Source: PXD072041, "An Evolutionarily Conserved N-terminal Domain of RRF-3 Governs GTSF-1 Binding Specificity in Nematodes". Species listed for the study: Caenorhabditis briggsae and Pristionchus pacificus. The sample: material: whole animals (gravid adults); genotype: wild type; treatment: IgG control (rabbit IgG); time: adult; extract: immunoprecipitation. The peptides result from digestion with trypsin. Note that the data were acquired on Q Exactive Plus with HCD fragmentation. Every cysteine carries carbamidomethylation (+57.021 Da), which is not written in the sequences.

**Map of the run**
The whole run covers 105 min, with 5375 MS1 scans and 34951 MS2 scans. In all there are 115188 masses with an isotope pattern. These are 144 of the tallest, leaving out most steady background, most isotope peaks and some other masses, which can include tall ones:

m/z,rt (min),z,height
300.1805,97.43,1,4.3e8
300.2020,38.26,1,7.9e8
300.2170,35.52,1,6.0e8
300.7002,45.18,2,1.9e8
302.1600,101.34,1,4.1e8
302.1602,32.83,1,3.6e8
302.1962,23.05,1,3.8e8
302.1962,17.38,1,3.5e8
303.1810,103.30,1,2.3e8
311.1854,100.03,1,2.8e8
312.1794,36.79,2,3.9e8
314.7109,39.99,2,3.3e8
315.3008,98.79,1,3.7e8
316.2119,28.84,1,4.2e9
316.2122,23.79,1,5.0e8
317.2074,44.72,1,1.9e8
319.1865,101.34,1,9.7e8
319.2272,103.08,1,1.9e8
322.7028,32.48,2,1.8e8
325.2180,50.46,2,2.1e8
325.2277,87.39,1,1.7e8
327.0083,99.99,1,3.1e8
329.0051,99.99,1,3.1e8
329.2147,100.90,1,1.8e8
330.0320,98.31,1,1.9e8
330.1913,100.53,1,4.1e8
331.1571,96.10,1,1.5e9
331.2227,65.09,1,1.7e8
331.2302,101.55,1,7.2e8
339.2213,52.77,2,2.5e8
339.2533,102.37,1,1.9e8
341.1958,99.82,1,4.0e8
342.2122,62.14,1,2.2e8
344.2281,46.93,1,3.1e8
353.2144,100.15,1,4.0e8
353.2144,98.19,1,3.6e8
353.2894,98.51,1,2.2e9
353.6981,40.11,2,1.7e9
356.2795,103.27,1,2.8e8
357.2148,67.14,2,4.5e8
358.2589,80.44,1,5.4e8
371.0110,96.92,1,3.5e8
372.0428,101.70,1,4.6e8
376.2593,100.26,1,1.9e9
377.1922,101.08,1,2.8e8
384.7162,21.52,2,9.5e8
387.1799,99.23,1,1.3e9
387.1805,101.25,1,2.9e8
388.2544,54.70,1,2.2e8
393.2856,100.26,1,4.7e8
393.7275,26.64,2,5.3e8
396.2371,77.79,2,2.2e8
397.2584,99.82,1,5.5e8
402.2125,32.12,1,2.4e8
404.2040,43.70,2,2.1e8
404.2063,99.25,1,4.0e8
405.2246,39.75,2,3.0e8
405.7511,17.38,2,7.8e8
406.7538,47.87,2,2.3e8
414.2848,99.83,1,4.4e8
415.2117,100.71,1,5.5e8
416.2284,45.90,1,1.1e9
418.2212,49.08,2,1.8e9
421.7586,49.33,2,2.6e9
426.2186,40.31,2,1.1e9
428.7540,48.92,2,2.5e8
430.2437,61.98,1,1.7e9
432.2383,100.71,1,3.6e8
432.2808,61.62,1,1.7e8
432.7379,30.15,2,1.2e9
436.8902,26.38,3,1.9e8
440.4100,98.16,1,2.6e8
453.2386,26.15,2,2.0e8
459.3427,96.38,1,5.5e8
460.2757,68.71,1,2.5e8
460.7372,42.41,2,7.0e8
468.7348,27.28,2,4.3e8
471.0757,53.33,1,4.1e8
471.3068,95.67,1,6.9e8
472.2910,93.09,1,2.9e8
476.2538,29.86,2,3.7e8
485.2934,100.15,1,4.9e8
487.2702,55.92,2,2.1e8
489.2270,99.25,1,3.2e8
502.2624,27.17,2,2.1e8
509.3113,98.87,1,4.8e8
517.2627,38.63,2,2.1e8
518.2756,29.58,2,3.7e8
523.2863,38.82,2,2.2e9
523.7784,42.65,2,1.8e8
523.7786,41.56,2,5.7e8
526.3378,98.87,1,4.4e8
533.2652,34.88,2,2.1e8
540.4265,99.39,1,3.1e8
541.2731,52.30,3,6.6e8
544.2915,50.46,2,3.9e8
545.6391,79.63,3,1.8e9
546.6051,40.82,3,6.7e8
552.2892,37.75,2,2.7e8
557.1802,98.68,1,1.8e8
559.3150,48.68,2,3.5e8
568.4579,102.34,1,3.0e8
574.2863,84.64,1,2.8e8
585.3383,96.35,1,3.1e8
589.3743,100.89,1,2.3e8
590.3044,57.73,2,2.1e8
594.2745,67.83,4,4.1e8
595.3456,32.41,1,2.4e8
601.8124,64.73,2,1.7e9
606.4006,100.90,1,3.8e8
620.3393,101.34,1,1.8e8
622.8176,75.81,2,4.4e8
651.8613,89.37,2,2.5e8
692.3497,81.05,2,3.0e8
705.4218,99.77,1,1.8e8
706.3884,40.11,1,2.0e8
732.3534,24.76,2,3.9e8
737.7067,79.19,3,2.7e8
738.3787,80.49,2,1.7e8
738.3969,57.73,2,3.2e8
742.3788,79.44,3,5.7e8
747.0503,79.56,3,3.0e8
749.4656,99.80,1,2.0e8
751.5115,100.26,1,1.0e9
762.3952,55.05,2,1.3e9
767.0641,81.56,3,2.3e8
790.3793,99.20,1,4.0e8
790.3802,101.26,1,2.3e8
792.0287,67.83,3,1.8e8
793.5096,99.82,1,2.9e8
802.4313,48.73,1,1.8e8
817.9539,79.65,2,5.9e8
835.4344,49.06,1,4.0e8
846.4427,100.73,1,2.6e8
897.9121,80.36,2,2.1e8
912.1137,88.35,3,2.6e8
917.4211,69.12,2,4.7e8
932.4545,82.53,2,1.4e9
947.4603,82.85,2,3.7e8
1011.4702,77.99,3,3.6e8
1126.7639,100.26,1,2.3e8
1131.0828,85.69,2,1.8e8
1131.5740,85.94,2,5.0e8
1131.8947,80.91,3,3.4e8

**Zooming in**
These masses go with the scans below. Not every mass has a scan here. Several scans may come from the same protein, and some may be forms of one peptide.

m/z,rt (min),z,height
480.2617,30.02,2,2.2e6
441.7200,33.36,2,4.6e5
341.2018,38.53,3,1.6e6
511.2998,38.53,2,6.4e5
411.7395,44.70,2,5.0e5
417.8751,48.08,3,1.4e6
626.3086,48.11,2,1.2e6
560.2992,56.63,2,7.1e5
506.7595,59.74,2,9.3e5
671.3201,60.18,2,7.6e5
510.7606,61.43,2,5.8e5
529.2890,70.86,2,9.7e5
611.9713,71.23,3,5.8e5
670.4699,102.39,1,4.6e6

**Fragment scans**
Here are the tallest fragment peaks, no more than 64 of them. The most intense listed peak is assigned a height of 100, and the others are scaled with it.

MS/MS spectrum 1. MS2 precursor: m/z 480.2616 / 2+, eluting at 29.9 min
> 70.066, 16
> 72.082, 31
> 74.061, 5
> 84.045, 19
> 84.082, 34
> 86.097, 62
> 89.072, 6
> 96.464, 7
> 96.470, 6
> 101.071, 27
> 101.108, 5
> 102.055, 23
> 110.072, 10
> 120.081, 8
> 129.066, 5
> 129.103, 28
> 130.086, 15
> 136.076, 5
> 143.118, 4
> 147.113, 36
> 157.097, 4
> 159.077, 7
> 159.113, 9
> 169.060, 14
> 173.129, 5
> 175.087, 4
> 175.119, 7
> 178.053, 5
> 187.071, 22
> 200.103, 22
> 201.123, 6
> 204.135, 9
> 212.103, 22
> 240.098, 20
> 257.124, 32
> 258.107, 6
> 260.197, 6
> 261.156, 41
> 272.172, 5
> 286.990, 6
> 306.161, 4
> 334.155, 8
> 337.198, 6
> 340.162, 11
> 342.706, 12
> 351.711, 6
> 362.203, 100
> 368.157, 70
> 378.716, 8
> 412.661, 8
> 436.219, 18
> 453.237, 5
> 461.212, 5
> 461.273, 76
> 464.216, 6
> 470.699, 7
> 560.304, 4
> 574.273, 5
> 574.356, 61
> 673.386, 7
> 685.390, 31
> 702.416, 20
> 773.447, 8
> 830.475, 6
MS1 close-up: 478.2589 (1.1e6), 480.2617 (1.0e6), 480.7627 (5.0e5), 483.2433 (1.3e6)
Ion assignments:
ion	m/z
y1	147.113
y2	204.135
y3	261.156
y4	362.203
y5	461.273
y6	574.356
y7	702.416
y7++	351.711
y8	773.447
y9	830.475
b2	187.071
b3	258.107
y1-H2O	129.103
y1-NH3	130.086
y7-NH3	685.390
y7-H2O++	342.706
y8-NH3++	378.716
b2-H2O	169.060
b3-H2O	240.098
b4-H2O	368.157
a1	102.055
a2	159.077
internal-GA	129.066
internal-VT-CO	173.129
internal-AQ	200.103
internal-VT	201.123
internal-GAQ	257.124
V immonium	72.082
T immonium	74.061
E-H2O immonium	84.045
K-NH3 immonium	84.082
L/I immonium	86.097
Q immonium	101.071
K immonium	101.108
Proposed peptide: EGAQLVTGGK [99%]
From: lactoylglutathione lyase (WBGene00114856, A0A2A6CJ25, Pristionchus pacificus)

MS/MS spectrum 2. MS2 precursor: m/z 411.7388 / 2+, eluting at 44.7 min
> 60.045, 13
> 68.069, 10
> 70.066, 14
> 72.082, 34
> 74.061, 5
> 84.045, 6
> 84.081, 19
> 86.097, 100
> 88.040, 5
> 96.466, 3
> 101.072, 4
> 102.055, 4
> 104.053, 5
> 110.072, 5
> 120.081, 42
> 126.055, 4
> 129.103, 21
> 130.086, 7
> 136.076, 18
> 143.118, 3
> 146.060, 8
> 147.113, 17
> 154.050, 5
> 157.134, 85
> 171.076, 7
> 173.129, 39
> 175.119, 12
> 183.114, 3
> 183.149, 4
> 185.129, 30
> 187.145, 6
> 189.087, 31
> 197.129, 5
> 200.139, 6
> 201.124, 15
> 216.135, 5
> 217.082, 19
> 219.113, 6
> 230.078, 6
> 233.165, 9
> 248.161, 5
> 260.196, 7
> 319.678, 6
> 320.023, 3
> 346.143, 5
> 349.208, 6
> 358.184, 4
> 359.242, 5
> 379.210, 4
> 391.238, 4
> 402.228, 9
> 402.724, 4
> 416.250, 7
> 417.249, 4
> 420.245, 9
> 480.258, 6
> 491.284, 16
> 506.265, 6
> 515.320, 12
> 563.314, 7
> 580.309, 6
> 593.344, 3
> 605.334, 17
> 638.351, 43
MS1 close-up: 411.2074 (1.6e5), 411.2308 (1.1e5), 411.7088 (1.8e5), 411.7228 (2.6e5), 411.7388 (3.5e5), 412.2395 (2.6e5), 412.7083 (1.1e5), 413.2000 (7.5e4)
Ion assignments:
ion	m/z
y1	147.113
y2	248.161
y3	349.208
y4	420.245
y5	491.284
y6	638.351
y6++	319.678
b2	185.129
y1-H2O	129.103
y1-NH3	130.086
a2	157.134
internal-FA	219.113
T immonium	74.061
K-NH3 immonium	84.081
L/I immonium	86.097
F immonium	120.081
Proposed peptide: ALFAATTK [99%]
From: Conserved oligomeric Golgi complex subunit 2 (WBGene00091782, A0A2A6C2P8, Pristionchus pacificus)

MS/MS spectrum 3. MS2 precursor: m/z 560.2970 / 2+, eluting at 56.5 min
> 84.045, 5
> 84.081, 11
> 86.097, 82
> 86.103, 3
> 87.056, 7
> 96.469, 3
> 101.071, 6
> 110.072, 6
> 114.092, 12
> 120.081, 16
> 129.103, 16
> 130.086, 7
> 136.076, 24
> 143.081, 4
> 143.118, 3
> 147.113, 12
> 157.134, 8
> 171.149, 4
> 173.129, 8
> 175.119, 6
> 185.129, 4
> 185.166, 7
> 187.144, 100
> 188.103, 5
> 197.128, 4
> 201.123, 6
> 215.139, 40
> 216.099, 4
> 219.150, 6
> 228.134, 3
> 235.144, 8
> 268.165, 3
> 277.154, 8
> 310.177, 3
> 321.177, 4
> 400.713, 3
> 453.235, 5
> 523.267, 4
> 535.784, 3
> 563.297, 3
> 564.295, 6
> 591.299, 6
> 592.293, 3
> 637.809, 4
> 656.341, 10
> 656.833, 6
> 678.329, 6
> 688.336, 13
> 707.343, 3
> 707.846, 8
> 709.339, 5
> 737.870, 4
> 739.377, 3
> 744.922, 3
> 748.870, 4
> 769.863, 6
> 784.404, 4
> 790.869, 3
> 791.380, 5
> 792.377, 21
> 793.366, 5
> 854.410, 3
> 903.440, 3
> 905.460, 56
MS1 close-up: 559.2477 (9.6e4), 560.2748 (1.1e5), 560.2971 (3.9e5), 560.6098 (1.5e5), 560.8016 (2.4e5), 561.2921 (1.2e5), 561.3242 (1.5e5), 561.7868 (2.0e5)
Ion assignments:
ion	m/z
y1	147.113
y3	321.177
y5	563.297
y6	678.329
y7	792.377
y8	905.460
y8++	453.235
b2	215.139
y1-H2O	129.103
y1-NH3	130.086
b2-H2O	197.128
a2	187.144
internal-LS-CO	173.129
internal-LS	201.123
internal-LN	228.134
E-H2O immonium	84.045
K-NH3 immonium	84.081
L/I immonium	86.097
N immonium	87.056
Proposed peptide: TILNDELSSK [80%]
From: Conserved oligomeric Golgi complex subunit 2 (WBGene00091782, A0A2A6C2P8, Pristionchus pacificus), if the peptide is right

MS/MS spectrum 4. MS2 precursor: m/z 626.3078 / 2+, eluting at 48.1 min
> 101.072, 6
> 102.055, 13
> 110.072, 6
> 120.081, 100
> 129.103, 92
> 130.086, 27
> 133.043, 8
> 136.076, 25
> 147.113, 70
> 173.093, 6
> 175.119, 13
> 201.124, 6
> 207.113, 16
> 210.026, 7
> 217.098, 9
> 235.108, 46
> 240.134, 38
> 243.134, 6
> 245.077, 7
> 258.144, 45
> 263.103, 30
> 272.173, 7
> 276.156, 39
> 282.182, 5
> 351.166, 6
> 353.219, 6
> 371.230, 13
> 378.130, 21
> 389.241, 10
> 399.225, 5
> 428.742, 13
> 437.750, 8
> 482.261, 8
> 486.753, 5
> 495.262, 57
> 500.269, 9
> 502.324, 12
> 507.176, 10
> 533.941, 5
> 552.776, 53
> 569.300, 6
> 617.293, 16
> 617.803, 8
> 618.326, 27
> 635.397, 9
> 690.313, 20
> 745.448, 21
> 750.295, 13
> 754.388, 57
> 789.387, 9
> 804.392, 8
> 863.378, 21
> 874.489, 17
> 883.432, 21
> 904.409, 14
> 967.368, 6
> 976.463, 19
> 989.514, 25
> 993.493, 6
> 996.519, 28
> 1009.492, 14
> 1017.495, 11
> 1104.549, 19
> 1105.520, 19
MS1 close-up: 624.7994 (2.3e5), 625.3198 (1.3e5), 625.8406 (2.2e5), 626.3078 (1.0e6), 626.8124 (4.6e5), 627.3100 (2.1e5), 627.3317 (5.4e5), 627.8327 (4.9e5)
Ion assignments:
ion	m/z
y1	147.113
y2	276.156
y3	389.241
y4	502.324
y6	745.448
y7	874.489
y7++	437.750
y8	989.514
y8++	495.262
y9	1104.549
y9++	552.776
b2	263.103
b3	378.130
b4	507.176
b6	750.295
b7	863.378
b8	976.463
y1-H2O	129.103
y1-NH3	130.086
y2-H2O	258.144
y3-H2O	371.230
y7-H2O++	428.742
y8-NH3++	486.753
a2	235.108
internal-IE	243.134
internal-DE	245.077
E immonium	102.055
F immonium	120.081
Proposed peptide: FDDEKDLIEK [99%]
From: lactoylglutathione lyase (WBGene00114856, A0A2A6CJ25, Pristionchus pacificus)

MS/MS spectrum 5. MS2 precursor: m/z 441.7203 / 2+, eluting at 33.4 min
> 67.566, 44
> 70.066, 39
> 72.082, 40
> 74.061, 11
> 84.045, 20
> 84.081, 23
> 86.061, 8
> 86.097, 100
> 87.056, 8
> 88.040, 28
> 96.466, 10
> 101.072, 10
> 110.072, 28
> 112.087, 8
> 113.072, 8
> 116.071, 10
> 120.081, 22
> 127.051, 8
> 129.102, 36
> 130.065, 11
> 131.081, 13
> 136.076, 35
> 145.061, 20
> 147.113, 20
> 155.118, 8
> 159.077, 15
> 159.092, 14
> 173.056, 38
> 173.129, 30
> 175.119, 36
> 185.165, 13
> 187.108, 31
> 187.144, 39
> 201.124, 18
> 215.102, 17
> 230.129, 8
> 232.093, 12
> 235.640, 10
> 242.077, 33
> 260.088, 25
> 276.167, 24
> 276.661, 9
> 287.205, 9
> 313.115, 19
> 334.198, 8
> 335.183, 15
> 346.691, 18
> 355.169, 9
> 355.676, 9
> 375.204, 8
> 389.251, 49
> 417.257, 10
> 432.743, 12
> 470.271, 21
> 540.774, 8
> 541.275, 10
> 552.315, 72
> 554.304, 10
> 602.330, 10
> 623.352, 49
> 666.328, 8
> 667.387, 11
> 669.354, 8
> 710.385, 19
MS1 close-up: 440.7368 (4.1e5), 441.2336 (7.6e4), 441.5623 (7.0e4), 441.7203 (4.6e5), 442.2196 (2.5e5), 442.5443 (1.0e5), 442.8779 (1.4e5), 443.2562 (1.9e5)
Ion assignments:
ion	m/z
y1	175.119
y2	276.167
y3	389.251
y4	552.315
y4++	276.661
y5	623.352
y6	710.385
b2	173.056
b3	260.088
y6-H2O++	346.691
y7-H2O++	375.204
b3-H2O	242.077
b4-H2O	313.115
a1	88.040
a2	145.061
a3	232.093
internal-SA-CO	131.081
internal-SA	159.077
T immonium	74.061
L/I immonium	86.097
R-NH3 immonium	112.087
Y immonium	136.076
Proposed peptide: DGSAYITR [99%]
From: Conserved oligomeric Golgi complex subunit 2 (WBGene00091782, A0A2A6C2P8, Pristionchus pacificus)

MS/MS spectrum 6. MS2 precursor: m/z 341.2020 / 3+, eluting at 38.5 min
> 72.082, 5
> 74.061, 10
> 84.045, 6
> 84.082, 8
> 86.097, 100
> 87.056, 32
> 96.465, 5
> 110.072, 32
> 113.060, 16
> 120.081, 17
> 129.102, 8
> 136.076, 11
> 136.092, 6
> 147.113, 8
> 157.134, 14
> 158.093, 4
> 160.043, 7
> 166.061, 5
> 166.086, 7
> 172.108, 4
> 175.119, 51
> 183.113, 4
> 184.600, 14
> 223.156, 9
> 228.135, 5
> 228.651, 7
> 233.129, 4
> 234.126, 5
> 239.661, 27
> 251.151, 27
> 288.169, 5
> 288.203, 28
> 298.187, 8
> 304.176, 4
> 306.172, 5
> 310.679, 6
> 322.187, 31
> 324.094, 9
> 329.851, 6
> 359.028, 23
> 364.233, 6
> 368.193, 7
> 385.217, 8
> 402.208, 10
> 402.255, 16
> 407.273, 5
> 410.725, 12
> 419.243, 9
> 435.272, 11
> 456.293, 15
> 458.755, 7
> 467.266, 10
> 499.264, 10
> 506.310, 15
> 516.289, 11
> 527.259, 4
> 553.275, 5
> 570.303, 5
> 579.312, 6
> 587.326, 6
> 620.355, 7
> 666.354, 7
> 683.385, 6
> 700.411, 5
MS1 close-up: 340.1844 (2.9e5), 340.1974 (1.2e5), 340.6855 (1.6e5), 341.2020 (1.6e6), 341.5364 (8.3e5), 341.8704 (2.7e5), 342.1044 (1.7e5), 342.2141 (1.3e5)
Ion assignments:
ion	m/z
y1	175.119
y2	288.203
y4	516.289
y5	587.326
y6	700.411
y7++	419.243
b3	322.187
b4	435.272
b5	506.310
b6	620.355
b6++	310.679
y1-NH3	158.093
y2-NH3++	136.092
y3-NH3	385.217
y4-NH3	499.264
y5-NH3	570.303
y6-NH3	683.385
y7-NH3++	410.725
y8-NH3++	467.266
b3-H2O	304.176
a2	157.134
internal-LH-CO	223.156
internal-NI	228.135
internal-LH	251.151
internal-LHI	364.233
L/I immonium	86.097
N immonium	87.056
H immonium	110.072
Proposed peptide: ALHIANNIR [99%]
From: lactoylglutathione lyase (WBGene00114856, A0A2A6CJ25, Pristionchus pacificus)

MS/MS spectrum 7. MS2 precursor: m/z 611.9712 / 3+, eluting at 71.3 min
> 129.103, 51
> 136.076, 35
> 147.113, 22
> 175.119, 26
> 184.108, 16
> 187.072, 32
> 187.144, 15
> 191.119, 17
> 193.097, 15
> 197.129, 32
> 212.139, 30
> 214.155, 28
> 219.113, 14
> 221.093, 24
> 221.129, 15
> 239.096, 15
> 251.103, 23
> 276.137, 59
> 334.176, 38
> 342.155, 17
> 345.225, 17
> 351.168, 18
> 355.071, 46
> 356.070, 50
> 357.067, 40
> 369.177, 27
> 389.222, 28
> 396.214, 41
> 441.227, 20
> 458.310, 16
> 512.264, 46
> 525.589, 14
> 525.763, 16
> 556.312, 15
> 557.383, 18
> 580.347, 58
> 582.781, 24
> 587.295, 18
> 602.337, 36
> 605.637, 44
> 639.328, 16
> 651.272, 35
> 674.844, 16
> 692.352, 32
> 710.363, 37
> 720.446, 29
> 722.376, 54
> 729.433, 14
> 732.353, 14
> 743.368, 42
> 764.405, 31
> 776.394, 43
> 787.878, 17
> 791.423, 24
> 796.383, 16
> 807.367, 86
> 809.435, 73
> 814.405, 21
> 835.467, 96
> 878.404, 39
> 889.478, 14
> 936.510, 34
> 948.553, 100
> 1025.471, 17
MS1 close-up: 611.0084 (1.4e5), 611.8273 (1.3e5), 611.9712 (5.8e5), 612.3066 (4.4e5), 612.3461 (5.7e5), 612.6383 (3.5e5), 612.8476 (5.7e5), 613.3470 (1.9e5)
Ion assignments:
ion	m/z
y1	147.113
y5	651.272
y7	807.367
y8	878.404
y9	1025.471
b3	342.155
b4	441.227
b5	512.264
b7	710.363
b8	809.435
y1-H2O	129.103
y7-CH4SO	743.368
y8-CH4SO	814.405
b7-H2O	692.352
b8-H2O	791.423
b8-H2O++	396.214
Proposed peptide: GHFVAPTVFAGVNDQM[+15.9949]K [99%]
From: lactoylglutathione lyase (WBGene00114856, A0A2A6CJ25, Pristionchus pacificus)
Apparently also in the isolation window: M[+15.9949]KLDYVLGLR (2+, m/z 612.35): y1 175.119, b2 276.137, y3 345.225, b3 389.222, y4 458.310, y6 720.446, y7 835.467, y8 948.553

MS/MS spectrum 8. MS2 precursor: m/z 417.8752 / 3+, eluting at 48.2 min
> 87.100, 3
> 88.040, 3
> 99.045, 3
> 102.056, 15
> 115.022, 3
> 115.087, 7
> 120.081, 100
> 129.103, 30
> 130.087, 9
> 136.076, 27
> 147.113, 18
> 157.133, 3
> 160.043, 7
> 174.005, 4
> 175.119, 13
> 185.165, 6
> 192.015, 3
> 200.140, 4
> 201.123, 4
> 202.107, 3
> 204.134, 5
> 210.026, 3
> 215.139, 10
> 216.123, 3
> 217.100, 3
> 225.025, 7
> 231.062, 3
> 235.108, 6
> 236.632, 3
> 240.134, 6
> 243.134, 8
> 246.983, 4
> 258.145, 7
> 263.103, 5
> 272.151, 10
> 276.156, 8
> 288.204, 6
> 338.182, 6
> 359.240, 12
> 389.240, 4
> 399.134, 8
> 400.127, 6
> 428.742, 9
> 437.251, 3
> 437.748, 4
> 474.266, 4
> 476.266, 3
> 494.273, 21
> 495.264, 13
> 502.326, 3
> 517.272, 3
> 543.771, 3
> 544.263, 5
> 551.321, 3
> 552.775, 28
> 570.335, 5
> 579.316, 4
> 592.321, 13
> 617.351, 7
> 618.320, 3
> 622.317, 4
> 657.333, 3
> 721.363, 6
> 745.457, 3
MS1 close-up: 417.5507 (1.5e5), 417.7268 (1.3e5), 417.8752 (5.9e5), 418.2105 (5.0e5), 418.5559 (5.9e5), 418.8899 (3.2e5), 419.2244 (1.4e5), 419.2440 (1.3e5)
Same neutral mass as scan 4, in a different charge state and at about the same time. Recurring here: that scan's b2, y1, y2, y3, y4, y7++, y8++ and y9++.
Ion assignments:
ion	m/z
y1	147.113
y2	276.156
y3	389.240
y4	502.326
y5	617.351
y7++	437.748
y8++	495.264
y9++	552.775
b2	263.103
y1-H2O	129.103
y1-NH3	130.087
y2-H2O	258.145
y7-H2O++	428.742
y9-H2O++	543.771
y9-NH3++	544.263
a2	235.108
internal-IE-CO	215.139
internal-DD	231.062
internal-IE	243.134
D immonium	88.040
E immonium	102.056
F immonium	120.081
Proposed peptide: FDDEKDLIEK [99%]
From: lactoylglutathione lyase (WBGene00114856, A0A2A6CJ25, Pristionchus pacificus)

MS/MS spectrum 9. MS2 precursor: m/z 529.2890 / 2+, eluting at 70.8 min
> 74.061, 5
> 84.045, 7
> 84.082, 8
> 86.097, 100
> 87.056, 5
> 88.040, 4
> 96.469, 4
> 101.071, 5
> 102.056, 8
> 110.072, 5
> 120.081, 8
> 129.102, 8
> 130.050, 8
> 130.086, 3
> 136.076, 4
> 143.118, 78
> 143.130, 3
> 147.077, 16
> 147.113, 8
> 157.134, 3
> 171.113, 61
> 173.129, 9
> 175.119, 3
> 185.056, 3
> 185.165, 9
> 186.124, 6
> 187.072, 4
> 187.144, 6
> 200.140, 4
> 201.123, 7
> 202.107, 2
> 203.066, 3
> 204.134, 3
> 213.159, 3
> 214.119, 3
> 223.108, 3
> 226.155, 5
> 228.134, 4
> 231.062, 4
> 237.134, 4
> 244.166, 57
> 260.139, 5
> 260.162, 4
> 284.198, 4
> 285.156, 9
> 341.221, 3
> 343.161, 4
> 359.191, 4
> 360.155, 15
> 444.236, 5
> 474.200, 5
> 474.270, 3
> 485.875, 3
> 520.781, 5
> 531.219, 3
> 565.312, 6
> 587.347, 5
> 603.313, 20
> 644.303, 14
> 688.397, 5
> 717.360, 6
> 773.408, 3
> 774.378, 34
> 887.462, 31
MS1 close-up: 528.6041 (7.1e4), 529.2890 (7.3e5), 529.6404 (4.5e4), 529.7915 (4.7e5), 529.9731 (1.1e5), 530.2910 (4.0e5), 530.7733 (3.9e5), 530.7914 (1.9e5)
Ion assignments:
ion	m/z
y1	147.113
y2	244.166
y3	359.191
y5	603.313
y6	717.360
y7	774.378
y8	887.462
y8++	444.236
b2	171.113
b3	284.198
b4	341.221
y1-H2O	129.102
y1-NH3	130.086
y2-H2O	226.155
a2	143.118
internal-VI-CO	185.165
internal-VI	213.159
internal-IGN	285.156
internal-PFD	360.155
internal-NPFD	474.200
K-NH3 immonium	84.082
L/I immonium	86.097
N immonium	87.056
D immonium	88.040
F immonium	120.081
Proposed peptide: AVIGNPFDPK [99%]
From: lactoylglutathione lyase (WBGene00114856, A0A2A6CJ25, Pristionchus pacificus)

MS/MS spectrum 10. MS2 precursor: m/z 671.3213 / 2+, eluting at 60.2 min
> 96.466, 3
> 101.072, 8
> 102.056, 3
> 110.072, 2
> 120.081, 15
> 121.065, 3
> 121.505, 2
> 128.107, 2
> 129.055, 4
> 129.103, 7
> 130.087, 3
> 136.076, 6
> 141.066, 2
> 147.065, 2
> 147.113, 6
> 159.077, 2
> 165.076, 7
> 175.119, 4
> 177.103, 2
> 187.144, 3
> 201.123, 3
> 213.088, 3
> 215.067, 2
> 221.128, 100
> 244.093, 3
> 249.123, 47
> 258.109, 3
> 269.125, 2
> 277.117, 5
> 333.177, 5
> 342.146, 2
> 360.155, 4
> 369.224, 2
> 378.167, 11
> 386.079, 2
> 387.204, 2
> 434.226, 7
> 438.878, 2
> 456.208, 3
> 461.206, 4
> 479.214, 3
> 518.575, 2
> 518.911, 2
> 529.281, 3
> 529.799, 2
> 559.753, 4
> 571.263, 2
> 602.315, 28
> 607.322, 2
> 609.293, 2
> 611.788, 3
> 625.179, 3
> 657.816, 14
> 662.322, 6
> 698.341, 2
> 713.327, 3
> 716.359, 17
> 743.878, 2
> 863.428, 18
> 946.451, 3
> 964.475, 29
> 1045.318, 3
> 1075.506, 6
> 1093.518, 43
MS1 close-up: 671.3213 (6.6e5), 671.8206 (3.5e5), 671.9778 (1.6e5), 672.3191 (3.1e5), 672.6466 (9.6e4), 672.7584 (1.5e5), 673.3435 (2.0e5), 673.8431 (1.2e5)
Ion assignments:
ion	m/z
y1	147.113
y3	333.177
y4	434.226
y6	602.315
y7	716.359
y8	863.428
y9	964.475
y10	1093.518
b2	249.123
b3	378.167
b4	479.214
y1-H2O	129.103
y1-NH3	130.087
y10-H2O	1075.506
y11-H2O++	611.788
b3-H2O	360.155
b4-H2O	461.206
a2	221.128
precursor-H2O++	662.322
internal-TG-H2O	141.066
internal-TG	159.077
internal-FE	277.117
internal-PATGE	456.208
E immonium	102.056
F immonium	120.081
Proposed peptide: TFETFNPATGEK [99%]
From: lactoylglutathione lyase (WBGene00114856, A0A2A6CJ25, Pristionchus pacificus)

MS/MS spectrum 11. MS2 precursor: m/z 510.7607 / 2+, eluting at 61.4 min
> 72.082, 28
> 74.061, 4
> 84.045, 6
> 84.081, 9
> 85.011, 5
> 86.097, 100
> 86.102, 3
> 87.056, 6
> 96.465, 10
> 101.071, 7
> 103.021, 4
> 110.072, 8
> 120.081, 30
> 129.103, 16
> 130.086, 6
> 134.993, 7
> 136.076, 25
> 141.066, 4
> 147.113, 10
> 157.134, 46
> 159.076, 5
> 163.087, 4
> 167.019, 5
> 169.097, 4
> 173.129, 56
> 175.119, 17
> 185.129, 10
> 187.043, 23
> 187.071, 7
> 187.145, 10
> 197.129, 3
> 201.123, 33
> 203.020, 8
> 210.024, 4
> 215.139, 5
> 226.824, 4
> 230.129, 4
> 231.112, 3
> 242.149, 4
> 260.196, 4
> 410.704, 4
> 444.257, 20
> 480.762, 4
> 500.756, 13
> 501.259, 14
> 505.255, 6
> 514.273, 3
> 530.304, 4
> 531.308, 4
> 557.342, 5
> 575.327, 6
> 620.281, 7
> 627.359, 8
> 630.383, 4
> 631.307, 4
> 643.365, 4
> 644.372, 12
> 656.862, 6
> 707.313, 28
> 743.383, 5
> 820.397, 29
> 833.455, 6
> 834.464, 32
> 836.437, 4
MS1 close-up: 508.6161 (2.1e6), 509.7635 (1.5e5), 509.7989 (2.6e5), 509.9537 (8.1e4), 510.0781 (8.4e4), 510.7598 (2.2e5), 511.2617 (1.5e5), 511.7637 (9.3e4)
Ion assignments:
ion	m/z
y1	175.119
y4	505.255
y5	620.281
y6	707.313
y7	820.397
y7++	410.704
b2	201.123
a2	173.129
L/I immonium	86.097
Proposed peptide: SLLSDCGLR [75%]
From: Conserved oligomeric Golgi complex subunit 2 (WBGene00091782, A0A2A6C2P8, Pristionchus pacificus), if the peptide is right

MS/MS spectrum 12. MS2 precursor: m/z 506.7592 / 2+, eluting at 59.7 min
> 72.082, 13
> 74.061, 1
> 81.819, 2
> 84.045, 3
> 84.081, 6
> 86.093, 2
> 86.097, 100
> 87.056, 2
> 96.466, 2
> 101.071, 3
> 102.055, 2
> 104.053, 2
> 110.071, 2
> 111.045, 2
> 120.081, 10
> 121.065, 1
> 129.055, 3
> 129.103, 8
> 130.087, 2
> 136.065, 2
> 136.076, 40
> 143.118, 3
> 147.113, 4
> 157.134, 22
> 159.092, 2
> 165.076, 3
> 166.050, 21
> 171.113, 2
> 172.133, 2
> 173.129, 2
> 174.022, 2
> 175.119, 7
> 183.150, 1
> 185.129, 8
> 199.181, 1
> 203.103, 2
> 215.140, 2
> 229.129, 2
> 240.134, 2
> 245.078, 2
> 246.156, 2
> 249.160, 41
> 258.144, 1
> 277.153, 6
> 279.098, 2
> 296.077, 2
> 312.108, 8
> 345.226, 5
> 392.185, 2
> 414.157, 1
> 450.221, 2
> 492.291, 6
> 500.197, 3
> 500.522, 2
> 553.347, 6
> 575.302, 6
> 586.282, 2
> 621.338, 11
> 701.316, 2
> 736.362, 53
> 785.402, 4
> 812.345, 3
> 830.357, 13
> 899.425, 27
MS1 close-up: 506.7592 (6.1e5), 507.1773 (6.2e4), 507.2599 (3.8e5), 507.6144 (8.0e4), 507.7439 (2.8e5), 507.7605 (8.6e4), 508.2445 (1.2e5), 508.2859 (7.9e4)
Ion assignments:
ion	m/z
y1	175.119
y2	246.156
y3	345.226
y4	492.291
y5	621.338
y6	736.362
y7	899.425
y7++	450.221
b2	277.153
b3	392.185
y2-NH3	229.129
a2	249.160
internal-VA-CO	143.118
internal-VA	171.113
internal-DE	245.078
internal-YD	279.098
V immonium	72.082
E-H2O immonium	84.045
L/I immonium	86.097
E immonium	102.055
F immonium	120.081
Y immonium	136.076
Proposed peptide: IYDEFVAR [99%]
From: lactoylglutathione lyase (WBGene00114856, A0A2A6CJ25, Pristionchus pacificus)

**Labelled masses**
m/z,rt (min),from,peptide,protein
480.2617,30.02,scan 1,EGAQLVTGGK,lactoylglutathione lyase (A0A2A6CJ25)
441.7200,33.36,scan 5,DGSAYITR,Conserved oligomeric Golgi complex subunit 2 (A0A2A6C2P8)
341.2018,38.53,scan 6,ALHIANNIR,lactoylglutathione lyase (A0A2A6CJ25)
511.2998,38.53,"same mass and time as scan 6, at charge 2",ALHIANNIR,lactoylglutathione lyase (A0A2A6CJ25)
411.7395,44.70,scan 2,ALFAATTK,Conserved oligomeric Golgi complex subunit 2 (A0A2A6C2P8)
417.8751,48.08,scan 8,FDDEKDLIEK,lactoylglutathione lyase (A0A2A6CJ25)
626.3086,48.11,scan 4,FDDEKDLIEK,lactoylglutathione lyase (A0A2A6CJ25)
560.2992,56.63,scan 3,TILNDELSSK (uncertain),"Conserved oligomeric Golgi complex subunit 2 (A0A2A6C2P8), if the peptide is right"
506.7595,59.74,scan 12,IYDEFVAR,lactoylglutathione lyase (A0A2A6CJ25)
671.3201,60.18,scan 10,TFETFNPATGEK,lactoylglutathione lyase (A0A2A6CJ25)
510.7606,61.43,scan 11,SLLSDCGLR (uncertain),"Conserved oligomeric Golgi complex subunit 2 (A0A2A6C2P8), if the peptide is right"
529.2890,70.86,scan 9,AVIGNPFDPK,lactoylglutathione lyase (A0A2A6CJ25)
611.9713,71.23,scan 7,GHFVAPTVFAGVNDQM[+15.9949]K,lactoylglutathione lyase (A0A2A6CJ25)
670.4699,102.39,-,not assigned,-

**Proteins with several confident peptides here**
- Scans 1, 4, 6, 7, 8, 9, 10 and 12: 7 peptides of lactoylglutathione lyase (WBGene00114856, A0A2A6CJ25, Pristionchus pacificus). These scans cover residues 240-251, 518-525, 533-542, 567-576, 582-598, 614-623 and 643-651 of its 704 residues.
- Scans 2 and 5: 2 peptides of Conserved oligomeric Golgi complex subunit 2 (WBGene00091782, A0A2A6C2P8, Pristionchus pacificus). These scans cover residues 717-724 and 853-860 of its 1384 residues. Scans 3 and 11 may belong here too.